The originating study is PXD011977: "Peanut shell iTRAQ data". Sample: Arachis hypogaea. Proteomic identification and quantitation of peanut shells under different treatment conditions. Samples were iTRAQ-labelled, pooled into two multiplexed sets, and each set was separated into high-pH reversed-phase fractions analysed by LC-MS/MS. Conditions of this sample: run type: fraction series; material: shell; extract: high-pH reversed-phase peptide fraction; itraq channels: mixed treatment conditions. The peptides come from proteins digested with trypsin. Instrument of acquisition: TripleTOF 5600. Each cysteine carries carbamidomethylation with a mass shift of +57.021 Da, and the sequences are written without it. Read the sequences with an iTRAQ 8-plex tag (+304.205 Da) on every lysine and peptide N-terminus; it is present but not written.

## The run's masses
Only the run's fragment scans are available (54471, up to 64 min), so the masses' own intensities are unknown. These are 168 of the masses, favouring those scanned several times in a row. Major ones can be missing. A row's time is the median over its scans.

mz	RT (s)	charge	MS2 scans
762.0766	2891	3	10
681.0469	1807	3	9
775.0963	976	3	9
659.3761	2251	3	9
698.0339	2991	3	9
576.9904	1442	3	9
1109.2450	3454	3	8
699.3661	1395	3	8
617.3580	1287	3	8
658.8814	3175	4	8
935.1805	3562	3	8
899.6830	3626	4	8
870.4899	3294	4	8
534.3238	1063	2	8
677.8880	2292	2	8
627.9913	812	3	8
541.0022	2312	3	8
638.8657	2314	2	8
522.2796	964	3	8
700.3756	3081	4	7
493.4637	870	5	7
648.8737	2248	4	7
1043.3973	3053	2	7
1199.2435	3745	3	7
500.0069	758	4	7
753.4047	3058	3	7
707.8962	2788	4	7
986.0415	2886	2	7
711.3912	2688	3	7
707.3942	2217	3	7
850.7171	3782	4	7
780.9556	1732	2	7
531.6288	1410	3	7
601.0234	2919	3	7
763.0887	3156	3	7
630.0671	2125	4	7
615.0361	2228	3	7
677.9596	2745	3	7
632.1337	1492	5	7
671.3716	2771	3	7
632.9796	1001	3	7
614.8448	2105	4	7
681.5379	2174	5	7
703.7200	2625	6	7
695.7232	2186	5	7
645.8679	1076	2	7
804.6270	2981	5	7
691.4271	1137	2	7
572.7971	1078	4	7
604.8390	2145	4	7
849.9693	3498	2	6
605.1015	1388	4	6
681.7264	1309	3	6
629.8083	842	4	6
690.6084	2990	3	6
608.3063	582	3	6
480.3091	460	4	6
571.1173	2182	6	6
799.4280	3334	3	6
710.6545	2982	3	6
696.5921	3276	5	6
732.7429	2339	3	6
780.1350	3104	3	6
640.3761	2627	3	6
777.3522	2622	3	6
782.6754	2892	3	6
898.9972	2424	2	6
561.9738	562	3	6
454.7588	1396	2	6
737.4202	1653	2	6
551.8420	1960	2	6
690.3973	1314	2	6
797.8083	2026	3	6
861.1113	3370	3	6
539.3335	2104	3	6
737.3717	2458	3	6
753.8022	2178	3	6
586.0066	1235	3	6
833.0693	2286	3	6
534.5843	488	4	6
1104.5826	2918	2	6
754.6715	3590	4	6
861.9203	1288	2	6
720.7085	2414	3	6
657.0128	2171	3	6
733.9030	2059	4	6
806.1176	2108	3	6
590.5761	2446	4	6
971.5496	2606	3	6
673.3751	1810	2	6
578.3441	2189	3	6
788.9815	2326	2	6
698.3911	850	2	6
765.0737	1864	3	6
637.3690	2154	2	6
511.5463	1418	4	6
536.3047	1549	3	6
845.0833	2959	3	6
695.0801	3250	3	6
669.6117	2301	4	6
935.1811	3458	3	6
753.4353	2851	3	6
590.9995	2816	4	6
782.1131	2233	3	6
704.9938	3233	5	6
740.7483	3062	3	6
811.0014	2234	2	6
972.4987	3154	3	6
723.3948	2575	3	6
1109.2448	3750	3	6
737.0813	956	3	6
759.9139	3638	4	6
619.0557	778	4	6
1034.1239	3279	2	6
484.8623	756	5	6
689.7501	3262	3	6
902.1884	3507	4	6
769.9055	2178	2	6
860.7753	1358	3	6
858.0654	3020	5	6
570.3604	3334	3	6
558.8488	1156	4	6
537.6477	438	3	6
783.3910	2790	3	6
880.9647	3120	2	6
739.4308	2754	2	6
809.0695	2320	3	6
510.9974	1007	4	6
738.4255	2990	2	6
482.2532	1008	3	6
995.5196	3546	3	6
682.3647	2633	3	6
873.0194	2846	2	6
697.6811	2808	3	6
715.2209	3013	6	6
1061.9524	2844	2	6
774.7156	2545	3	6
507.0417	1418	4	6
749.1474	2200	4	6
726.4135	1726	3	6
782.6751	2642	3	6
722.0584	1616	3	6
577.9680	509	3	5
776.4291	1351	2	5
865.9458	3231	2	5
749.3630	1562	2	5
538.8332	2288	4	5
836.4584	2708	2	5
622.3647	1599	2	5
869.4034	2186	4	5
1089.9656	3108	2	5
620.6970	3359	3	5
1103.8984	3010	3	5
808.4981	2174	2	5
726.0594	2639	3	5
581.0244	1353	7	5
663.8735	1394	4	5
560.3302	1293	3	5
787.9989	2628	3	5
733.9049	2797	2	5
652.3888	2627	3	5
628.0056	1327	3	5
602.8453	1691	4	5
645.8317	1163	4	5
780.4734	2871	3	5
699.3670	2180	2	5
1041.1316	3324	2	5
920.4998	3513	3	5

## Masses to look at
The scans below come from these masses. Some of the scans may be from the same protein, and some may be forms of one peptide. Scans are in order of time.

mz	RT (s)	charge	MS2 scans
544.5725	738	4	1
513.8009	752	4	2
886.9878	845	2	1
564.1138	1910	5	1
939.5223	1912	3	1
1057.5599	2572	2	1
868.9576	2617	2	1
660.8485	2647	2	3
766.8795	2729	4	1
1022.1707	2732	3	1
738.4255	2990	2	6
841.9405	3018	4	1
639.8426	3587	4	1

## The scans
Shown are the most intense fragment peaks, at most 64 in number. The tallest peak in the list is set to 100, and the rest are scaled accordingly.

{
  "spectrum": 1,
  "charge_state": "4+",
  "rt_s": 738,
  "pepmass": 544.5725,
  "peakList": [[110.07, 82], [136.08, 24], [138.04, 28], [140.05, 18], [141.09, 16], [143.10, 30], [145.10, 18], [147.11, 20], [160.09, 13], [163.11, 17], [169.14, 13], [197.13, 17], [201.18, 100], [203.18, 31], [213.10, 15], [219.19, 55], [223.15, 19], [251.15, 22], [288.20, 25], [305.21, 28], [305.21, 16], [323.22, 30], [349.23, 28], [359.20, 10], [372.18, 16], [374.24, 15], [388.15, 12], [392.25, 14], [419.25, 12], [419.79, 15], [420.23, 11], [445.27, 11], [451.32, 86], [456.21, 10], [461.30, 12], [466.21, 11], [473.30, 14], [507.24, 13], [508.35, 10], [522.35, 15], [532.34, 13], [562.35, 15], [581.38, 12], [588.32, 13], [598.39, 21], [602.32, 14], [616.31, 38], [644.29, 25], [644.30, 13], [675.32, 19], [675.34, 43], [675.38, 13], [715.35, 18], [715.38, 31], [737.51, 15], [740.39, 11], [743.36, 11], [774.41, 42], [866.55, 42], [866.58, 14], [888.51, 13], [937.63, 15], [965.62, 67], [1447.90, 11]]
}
Proposed peptide: KEVPVTEGEFK
ID confidence: almost certain, 99%
Other contenders: none in contention
From: Cytochrome b5 heme-binding domain-containing protein (Ahy_A05g021999, A0A445CZB2)
Peaks accounted for:
451.32: y1 +K
598.39: y2 +F
737.51: b1 +K
866.55: b2 +E
965.62: b3 +V
581.38: b5++ +PV
937.63: a3
305.21: tag ion

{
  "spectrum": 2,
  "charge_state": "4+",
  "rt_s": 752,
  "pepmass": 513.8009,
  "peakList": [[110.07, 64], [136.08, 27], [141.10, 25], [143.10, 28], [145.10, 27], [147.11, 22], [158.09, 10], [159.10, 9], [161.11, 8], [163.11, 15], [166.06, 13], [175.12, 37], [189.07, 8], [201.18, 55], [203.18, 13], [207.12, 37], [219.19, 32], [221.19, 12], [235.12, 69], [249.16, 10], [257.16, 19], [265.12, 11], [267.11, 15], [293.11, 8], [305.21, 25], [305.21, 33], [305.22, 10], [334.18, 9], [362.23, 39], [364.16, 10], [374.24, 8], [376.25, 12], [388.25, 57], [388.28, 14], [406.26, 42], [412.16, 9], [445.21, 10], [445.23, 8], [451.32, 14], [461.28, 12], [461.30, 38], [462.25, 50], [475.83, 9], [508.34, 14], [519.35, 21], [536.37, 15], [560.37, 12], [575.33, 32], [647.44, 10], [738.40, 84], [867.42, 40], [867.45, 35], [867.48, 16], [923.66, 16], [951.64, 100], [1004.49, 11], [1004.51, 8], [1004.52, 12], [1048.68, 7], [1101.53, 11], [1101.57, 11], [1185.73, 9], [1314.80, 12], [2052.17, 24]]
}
Proposed peptide: TLKPHEYIGMVR
ID confidence: almost certain, 99%
Other contenders: none in contention
From: Geranylgeranyl diphosphate reductase, chloroplastic (Ahy_A01g000099, A0A445EJB4)
Peaks accounted for:
175.12: y1 +R
462.25: y4 +GMV
575.33: y5 +I
738.40: y6 +Y
867.45: y7 +E
1004.49: y8 +H
406.26: b1 +T
519.35: b2 +L
951.64: b3 +K
1048.68: b4 +P
1314.80: b6 +HE
158.09: y1-NH3
257.16: y2-NH3
923.66: a3
2052.17: p
334.18: int. YIG
364.16: int. PHE
110.07: H immonium
136.08: Y immonium
305.21: tag ion

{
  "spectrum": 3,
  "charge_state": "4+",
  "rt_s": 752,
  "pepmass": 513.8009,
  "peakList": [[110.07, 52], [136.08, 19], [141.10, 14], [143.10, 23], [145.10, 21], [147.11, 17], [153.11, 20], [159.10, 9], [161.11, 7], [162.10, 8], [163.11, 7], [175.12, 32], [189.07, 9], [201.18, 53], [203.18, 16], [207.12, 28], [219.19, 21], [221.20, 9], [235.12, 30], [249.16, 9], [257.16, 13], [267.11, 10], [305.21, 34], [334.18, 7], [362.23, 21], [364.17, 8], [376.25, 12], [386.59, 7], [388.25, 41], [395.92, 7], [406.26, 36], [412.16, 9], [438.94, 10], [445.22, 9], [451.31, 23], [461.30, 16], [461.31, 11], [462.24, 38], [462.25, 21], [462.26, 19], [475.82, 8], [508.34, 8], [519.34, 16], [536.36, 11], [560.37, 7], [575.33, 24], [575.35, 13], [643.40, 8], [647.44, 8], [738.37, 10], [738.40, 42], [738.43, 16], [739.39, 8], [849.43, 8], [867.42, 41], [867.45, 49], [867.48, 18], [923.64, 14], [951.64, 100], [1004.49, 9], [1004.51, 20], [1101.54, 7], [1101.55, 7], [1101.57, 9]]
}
The same precursor as scan 2 and at about the same time. Recurring here: that scan's b2, b3, y1, y4, y5, y6, y7 and y8.
Proposed peptide: TLKPHEYIGMVR
ID confidence: almost certain, 99%
Other contenders: none in contention
From: Geranylgeranyl diphosphate reductase, chloroplastic (Ahy_A01g000099, A0A445EJB4)
Peaks accounted for:
175.12: y1 +R
462.25: y4 +GMV
575.33: y5 +I
738.40: y6 +Y
867.45: y7 +E
1004.49: y8 +H
1101.55: y9 +P
406.26: b1 +T
519.34: b2 +L
951.64: b3 +K
395.92: b5+++ +PH
438.94: b6+++ +E
257.16: y2-NH3
445.22: y4-NH3
849.43: y7-H2O
923.64: a3
334.18: int. YIG
110.07: H immonium
136.08: Y immonium
305.21: tag ion

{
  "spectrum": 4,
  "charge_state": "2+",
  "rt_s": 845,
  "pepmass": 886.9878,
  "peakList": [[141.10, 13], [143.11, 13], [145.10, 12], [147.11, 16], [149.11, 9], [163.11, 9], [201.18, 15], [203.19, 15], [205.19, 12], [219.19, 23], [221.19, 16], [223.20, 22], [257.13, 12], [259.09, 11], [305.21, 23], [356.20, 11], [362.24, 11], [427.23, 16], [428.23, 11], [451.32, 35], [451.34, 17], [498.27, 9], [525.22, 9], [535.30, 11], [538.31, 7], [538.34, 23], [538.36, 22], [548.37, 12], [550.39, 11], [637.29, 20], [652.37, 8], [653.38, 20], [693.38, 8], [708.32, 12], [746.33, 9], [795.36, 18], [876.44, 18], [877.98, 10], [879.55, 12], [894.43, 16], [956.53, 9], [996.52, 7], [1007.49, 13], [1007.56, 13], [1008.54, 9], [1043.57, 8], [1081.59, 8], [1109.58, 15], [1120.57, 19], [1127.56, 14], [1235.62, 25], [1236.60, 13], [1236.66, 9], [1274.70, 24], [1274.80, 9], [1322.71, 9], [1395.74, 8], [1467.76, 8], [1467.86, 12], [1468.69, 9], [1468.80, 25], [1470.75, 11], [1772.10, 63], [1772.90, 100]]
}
Proposed peptide: GCDASVLLN(deam)SK
ID confidence: almost certain, 99%
Other contenders: none in contention
From: Peroxidase (Ahy_Scaffold1g107154, A0A444WUN0)
Peaks accounted for:
451.32: y1 +K
538.36: y2 +S
653.38: y3 +N(deam)
879.55: y5 +LL
362.24: b1 +G
637.29: b3 +CD
708.32: b4 +A
795.36: b5 +S
894.43: b6 +V
1235.62: b9 +LLN(deam)
877.98: p-H2O++
305.21: tag ion

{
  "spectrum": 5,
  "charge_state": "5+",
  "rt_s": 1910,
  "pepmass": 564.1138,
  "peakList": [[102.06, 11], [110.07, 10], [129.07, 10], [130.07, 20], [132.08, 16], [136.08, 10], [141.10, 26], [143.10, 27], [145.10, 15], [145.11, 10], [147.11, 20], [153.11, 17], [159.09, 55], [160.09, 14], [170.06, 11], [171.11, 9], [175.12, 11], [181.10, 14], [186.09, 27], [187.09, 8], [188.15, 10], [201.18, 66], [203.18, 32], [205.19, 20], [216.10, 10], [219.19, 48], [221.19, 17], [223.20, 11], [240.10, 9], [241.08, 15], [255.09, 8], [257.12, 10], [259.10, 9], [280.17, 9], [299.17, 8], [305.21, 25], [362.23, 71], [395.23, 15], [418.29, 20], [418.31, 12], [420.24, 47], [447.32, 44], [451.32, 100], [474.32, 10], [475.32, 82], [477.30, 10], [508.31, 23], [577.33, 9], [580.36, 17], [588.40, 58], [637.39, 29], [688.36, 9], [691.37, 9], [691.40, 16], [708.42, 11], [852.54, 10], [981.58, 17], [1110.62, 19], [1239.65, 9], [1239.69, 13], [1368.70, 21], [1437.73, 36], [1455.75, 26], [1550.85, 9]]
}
Proposed peptide: DKEEEESLLGQAEIWK
ID confidence: almost certain, 99%
Other contenders: none in contention
From: O-methyltransferase domain-containing protein (Ahy_B08g093550, A0A444Y6D7)
Peaks accounted for:
451.32: y1 +K
637.39: y2 +W
420.24: b1 +D
852.54: b2 +K
981.58: b3 +E
1110.62: b4 +E
1239.69: b5 +E
1368.70: b6 +E
1455.75: b7 +S
1437.73: b7-H2O
257.12: int. GQA
299.17: int. LGQ
102.06: E immonium
159.09: W immonium
305.21: tag ion
160.09: W immonium M+1

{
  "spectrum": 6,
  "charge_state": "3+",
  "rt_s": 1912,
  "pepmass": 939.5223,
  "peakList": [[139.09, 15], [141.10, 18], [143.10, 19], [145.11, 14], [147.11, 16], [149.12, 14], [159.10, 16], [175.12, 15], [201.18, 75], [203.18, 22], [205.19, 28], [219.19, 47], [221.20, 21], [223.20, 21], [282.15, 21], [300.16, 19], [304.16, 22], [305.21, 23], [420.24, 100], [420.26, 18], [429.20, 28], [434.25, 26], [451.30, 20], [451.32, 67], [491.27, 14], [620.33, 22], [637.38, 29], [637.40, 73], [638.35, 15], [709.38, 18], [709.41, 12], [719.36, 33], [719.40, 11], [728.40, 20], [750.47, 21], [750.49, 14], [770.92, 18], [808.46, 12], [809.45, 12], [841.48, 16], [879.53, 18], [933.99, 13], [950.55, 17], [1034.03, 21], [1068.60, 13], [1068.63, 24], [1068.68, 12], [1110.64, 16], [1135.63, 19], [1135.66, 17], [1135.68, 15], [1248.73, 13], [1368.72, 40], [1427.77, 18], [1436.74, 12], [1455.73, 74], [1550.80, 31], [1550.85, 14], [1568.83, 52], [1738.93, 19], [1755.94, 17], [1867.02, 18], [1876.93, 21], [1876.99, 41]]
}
Same neutral mass as scan 5, in a different charge state and at about the same time. Recurring here: scan 5's b1, b4, b6, b7, y1 and y2.
Proposed peptide: DKEEEESLLGQAEIWK
ID confidence: almost certain, 99%
Other contenders: none in contention
From: O-methyltransferase domain-containing protein (Ahy_B08g093550, A0A444Y6D7)
Peaks accounted for:
451.32: y1 +K
637.40: y2 +W
750.49: y3 +I
879.53: y4 +E
950.55: y5 +A
1135.63: y7 +GQ
1248.73: y8 +L
420.24: b1 +D
1110.64: b4 +KEE
620.33: b5++ +E
1368.72: b6 +E
1455.73: b7 +S
1568.83: b8 +L
1738.93: b10 +LG
1867.02: b11 +Q
933.99: b11++
1034.03: b13++ +AE
719.36: b7-H2O++
1550.80: b8-H2O
305.21: tag ion

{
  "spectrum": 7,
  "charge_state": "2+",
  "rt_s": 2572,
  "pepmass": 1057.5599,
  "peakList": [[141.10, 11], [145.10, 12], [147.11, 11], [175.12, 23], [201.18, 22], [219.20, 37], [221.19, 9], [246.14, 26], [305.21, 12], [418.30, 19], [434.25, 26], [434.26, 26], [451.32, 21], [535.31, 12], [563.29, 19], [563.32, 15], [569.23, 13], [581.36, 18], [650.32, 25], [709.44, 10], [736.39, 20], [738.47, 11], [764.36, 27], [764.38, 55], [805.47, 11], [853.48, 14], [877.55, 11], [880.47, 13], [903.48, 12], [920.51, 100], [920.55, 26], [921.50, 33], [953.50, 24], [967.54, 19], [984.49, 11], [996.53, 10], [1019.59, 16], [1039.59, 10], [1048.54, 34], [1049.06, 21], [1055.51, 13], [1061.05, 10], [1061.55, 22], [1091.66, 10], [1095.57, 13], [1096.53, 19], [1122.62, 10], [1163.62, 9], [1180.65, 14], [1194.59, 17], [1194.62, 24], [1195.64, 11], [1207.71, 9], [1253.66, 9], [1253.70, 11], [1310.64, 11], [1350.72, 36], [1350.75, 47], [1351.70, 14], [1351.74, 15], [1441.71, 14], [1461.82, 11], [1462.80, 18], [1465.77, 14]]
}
Proposed peptide: EESNPYAVPISMGIFR
ID confidence: highly likely, 90%
Other contenders: none in contention
From: Ethanolamine-phosphate cytidylyltransferase (PECT, A0A0R4VP56)
Peaks accounted for:
175.12: y1 +R
920.51: y8
1019.59: y9 +V
1253.66: y11 +YA
1350.72: y12 +P
434.25: b1 +E
563.29: b2 +E
650.32: b3 +S
764.38: b4 +N
1194.59: b8
903.48: y8-NH3
535.31: a2
1048.54: p-H2O++

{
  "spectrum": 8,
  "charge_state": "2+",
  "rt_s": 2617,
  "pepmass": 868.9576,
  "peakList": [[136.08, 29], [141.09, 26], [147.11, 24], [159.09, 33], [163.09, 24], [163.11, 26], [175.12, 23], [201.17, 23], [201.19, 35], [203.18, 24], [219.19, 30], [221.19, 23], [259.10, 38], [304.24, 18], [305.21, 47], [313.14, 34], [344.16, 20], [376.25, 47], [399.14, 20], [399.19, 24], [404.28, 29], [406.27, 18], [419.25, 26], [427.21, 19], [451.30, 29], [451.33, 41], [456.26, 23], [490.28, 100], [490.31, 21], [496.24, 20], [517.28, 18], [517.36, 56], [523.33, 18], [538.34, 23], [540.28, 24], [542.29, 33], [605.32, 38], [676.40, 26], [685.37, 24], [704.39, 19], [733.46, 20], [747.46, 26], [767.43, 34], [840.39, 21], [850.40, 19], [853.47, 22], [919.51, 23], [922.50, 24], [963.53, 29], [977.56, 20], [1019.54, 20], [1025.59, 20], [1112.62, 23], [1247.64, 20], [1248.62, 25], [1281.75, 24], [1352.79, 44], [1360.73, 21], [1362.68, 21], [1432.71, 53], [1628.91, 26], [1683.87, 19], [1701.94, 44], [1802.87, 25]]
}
Proposed peptide: AFYEAFVN(deam)AMIR
ID confidence: almost certain, 99%
Other contenders: none in contention
From: Peroxidase (Ahy_Scaffold1g107154, A0A444WUN0)
Peaks accounted for:
175.12: y1 +R
419.25: y3 +MI
490.28: y4 +A
605.32: y5 +N(deam)
704.39: y6 +V
922.50: y8 +AF
376.25: b1 +A
523.33: b2 +F
1247.64: b8
517.28: y9-H2O++
1432.71: b10-NH3
136.08: Y immonium

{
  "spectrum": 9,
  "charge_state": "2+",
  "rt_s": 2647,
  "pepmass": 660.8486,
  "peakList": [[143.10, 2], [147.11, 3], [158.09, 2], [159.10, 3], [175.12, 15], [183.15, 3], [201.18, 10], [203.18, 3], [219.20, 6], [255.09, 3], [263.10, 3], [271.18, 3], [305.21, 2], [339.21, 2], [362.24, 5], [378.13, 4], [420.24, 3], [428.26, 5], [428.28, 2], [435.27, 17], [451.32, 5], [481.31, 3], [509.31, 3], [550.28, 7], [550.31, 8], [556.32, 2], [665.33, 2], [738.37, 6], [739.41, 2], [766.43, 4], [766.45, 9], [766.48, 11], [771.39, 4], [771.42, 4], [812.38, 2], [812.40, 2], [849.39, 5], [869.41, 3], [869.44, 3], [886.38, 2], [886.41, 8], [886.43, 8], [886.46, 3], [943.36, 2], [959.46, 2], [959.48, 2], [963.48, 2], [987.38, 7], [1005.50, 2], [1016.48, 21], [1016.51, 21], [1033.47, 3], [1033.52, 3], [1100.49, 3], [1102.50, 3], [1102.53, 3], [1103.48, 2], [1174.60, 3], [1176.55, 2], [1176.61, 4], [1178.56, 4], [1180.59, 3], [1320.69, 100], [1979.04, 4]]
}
Proposed peptide: GFFDDFLR
ID confidence: almost certain, 99%
Other contenders: none in contention
From: Thioesterase domain-containing protein (Ahy_B02g058044, A0A445ADQ1)
Peaks accounted for:
175.12: y1 +R
435.27: y3 +FL
550.31: y4 +D
665.33: y5 +D
812.40: y6 +F
959.46: y7 +F
362.24: b1 +G
509.31: b2 +F
771.39: b4 +FD
886.43: b5 +D
1033.47: b6 +F
158.09: y1-NH3
271.18: y2-NH3
481.31: a2
1005.50: a6
1320.69: p
305.21: tag ion

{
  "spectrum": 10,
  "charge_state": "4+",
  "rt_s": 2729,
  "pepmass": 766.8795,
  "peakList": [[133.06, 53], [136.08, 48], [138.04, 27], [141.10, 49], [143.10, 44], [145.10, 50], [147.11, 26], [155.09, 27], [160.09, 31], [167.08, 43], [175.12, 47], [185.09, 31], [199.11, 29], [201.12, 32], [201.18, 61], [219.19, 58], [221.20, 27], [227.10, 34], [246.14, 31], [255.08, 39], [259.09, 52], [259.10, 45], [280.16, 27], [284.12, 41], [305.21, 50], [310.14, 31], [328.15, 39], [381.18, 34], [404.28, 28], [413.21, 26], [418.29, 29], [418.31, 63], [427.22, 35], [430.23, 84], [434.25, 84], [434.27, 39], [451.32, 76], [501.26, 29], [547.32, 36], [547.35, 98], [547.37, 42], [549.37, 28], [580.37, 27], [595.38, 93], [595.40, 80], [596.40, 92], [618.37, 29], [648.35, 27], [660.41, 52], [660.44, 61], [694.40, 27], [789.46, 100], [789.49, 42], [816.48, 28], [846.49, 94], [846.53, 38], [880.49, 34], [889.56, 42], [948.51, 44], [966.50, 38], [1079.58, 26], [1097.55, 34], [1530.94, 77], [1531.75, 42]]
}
Proposed peptide: ELLEGPEASDSDIFESNPTEVAPSLN
ID confidence: highly likely, 90%
Other contenders: none in contention
From: AT-rich interactive domain-containing protein (Ahy_B05g075012, A0A444Z085)
Peaks accounted for:
133.06: y1 +N
246.14: y2 +L
430.23: y4 +PS
434.25: b1 +E
547.35: b2 +L
660.44: b3 +L
789.46: b4 +E
846.49: b5 +G
413.21: y4-NH3
284.12: int. EGP
427.22: int. PTEV
305.21: tag ion

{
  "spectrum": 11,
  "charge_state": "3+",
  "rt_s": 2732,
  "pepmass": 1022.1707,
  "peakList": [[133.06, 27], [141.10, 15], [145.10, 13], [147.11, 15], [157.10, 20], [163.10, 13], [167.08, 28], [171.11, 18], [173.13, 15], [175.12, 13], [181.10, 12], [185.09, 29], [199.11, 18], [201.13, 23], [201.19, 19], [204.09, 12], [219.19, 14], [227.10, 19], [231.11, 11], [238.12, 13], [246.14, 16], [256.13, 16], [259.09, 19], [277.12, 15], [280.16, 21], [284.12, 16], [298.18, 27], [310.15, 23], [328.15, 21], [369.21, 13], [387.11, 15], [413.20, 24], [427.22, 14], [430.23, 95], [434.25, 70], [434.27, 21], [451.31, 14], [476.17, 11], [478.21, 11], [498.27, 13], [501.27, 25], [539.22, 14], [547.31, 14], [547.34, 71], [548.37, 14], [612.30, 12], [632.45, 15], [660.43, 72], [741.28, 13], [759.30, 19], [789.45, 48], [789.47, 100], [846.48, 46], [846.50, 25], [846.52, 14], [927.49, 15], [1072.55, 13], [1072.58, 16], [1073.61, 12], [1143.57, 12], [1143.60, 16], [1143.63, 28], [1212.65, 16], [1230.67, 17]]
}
Same neutral mass as scan 10, at another charge and at about the same time. The peaks in common include scan 10's b1, b2, b3, b4, b5, y1, y2 and y4.
Proposed peptide: ELLEGPEASDSDIFESNPTEVAPSLN
ID confidence: almost certain, 98%
Other contenders: none in contention
From: AT-rich interactive domain-containing protein (Ahy_B05g075012, A0A444Z085)
Peaks accounted for:
133.06: y1 +N
246.14: y2 +L
430.23: y4 +PS
501.27: y5 +A
927.49: y9
434.25: b1 +E
547.34: b2 +L
660.43: b3 +L
789.47: b4 +E
846.48: b5 +G
1072.58: b7 +PE
1143.63: b8 +A
1230.67: b9 +S
413.20: y4-NH3
1212.65: b9-H2O
157.10: int. PS-CO
167.08: int. PS-H2O
171.11: int. VA
173.13: int. SL-CO
185.09: int. PS
199.11: int. PT
201.13: int. SL
227.10: int. PE
256.13: int. APS
277.12: int. FE
284.12: int. EGP
298.18: int. PSL

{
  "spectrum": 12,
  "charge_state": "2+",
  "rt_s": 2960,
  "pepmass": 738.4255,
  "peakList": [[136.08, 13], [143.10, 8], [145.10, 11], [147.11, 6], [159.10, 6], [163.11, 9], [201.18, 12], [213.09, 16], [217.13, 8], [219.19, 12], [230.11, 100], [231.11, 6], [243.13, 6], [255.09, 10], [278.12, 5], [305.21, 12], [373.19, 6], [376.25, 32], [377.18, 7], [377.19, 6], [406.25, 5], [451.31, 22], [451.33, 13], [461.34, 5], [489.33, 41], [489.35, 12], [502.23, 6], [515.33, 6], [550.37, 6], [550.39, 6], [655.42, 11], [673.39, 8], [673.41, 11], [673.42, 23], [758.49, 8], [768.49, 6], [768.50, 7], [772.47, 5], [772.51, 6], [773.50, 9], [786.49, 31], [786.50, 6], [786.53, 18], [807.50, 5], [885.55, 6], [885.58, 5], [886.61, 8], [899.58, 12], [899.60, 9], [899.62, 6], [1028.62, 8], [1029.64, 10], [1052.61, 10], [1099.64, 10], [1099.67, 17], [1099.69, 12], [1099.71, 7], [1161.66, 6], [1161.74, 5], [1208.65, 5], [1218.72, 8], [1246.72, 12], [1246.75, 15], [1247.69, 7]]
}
Proposed peptide: ALPSIIEAFPN
ID confidence: almost certain, 99%
Other contenders: none in contention
From: O-methyltransferase domain-containing protein (Ahy_B08g093550, A0A444Y6D7)
Peaks accounted for:
230.11: y2 +PN
377.18: y3 +F
376.25: b1 +A
489.33: b2 +L
673.42: b4 +PS
786.50: b5 +I
899.60: b6 +I
1028.62: b7 +E
1099.67: b8 +A
1246.75: b9 +F
213.09: y2-NH3
655.42: b4-H2O
768.50: b5-H2O
461.34: a2
305.21: tag ion

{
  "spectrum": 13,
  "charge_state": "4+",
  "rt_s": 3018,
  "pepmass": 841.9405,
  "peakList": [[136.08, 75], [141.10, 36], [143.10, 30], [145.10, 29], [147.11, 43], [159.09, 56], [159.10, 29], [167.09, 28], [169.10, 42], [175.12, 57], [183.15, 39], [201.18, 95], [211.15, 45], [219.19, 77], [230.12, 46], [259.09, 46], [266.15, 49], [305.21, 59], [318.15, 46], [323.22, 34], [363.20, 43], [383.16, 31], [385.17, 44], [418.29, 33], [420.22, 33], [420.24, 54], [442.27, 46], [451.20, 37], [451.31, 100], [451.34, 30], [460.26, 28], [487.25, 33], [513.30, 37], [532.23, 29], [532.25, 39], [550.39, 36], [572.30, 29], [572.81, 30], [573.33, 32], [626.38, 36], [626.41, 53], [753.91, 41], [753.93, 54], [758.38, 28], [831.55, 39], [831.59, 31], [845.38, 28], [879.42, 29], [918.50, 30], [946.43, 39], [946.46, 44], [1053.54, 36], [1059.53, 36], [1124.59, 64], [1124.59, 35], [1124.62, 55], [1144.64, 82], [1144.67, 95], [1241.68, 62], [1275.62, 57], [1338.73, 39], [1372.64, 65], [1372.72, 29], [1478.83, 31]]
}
Proposed peptide: DYKEPPPAPLFEPSELTSWSFYR
ID confidence: almost certain, 99%
Other contenders: none in contention
From: Aquaporin (Ahy_A10g049717, A0A445B7S0)
Peaks accounted for:
175.12: y1 +R
845.38: y6
946.43: y7 +T
1059.53: y8 +L
1275.62: y10 +SE
1372.64: y11 +P
420.24: b1 +D
1144.64: b4 +YKE
572.81: b4++
1241.68: b5 +P
1338.73: b6 +P
753.93: b8++ +PA
1053.54: y18-H2O++
363.20: int. PPPA
487.25: int. PLFE
573.33: int. PPPAPL
136.08: Y immonium
159.09: W immonium
305.21: tag ion

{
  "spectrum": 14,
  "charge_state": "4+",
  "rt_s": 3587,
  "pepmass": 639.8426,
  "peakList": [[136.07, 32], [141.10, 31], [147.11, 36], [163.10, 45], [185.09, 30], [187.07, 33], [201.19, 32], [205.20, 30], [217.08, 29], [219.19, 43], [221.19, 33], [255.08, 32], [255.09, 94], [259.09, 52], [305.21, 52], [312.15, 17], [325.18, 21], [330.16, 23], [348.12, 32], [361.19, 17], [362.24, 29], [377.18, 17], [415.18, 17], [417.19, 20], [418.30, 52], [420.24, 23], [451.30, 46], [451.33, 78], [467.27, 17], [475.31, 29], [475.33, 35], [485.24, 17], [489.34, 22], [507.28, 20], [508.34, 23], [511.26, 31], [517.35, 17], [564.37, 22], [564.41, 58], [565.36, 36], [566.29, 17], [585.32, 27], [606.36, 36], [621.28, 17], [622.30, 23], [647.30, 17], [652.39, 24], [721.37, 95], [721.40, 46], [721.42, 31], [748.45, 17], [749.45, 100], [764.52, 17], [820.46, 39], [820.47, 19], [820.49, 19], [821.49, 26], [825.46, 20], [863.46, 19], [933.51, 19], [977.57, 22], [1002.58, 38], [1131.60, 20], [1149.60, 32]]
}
Proposed peptide: GIMDVLSEMLN(deam)ALDPSNK
ID confidence: more likely than not, 65%
Other contenders: GIMDVLSEMLNALDPSNK picked at isotope +1, less likely, 20%
Either deamidation, or the instrument picked a heavier isotope.
From: VHS domain-containing protein (Ahy_B06g085383, A0A444YUC2)
Fragments explained for the first candidate:
451.33: y1 +K
565.36: y2 +N
652.39: y3 +S
749.45: y4 +P
977.57: y6 +LD
362.24: b1 +G
475.33: b2 +I
606.36: b3 +M
721.40: b4 +D
820.46: b5 +V
1149.60: b8 +LSE
1002.58: b7-H2O
1131.60: b8-H2O
415.18: int. N(deam)ALD

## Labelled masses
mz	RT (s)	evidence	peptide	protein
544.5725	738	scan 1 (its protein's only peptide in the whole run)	KEVPVTEGEFK	Cytochrome b5 heme-binding domain-containing protein (A0A445CZB2) (rests on one peptide)
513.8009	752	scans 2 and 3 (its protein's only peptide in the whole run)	TLKPHEYIGMVR	Geranylgeranyl diphosphate reductase, chloroplastic (A0A445EJB4) (rests on one peptide)
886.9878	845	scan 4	GCDASVLLN(deam)SK	Peroxidase (A0A444WUN0)
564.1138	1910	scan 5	DKEEEESLLGQAEIWK	O-methyltransferase domain-containing protein (A0A444Y6D7)
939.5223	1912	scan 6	DKEEEESLLGQAEIWK	O-methyltransferase domain-containing protein (A0A444Y6D7)
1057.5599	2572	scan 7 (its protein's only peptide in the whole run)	EESNPYAVPISMGIFR	PECT (rests on one peptide)
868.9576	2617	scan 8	AFYEAFVN(deam)AMIR	Peroxidase (A0A444WUN0)
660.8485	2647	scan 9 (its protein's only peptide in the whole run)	GFFDDFLR	Thioesterase domain-containing protein (A0A445ADQ1) (rests on one peptide)
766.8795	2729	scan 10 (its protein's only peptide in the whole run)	ELLEGPEASDSDIFESNPTEVAPSLN	AT-rich interactive domain-containing protein (A0A444Z085) (rests on one peptide)
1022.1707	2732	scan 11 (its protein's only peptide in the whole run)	ELLEGPEASDSDIFESNPTEVAPSLN	AT-rich interactive domain-containing protein (A0A444Z085) (rests on one peptide)
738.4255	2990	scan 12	ALPSIIEAFPN	O-methyltransferase domain-containing protein (A0A444Y6D7)
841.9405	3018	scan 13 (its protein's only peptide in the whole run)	DYKEPPPAPLFEPSELTSWSFYR	Aquaporin (A0A445B7S0) (rests on one peptide)
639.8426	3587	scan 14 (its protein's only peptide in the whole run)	GIMDVLSEMLN(deam)ALDPSNK (uncertain)	VHS domain-containing protein (A0A444YUC2) (rests on one peptide)

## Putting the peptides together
- Scans 4 and 8: 2 peptides of Peroxidase (Ahy_Scaffold1g107154, A0A444WUN0). These scans cover residues 69-79 and 287-298 of its 316 residues.
- Scans 5, 6 and 12: 2 peptides of O-methyltransferase domain-containing protein (Ahy_B08g093550, A0A444Y6D7). These scans cover residues 86-101 and 426-436 of its 436 residues.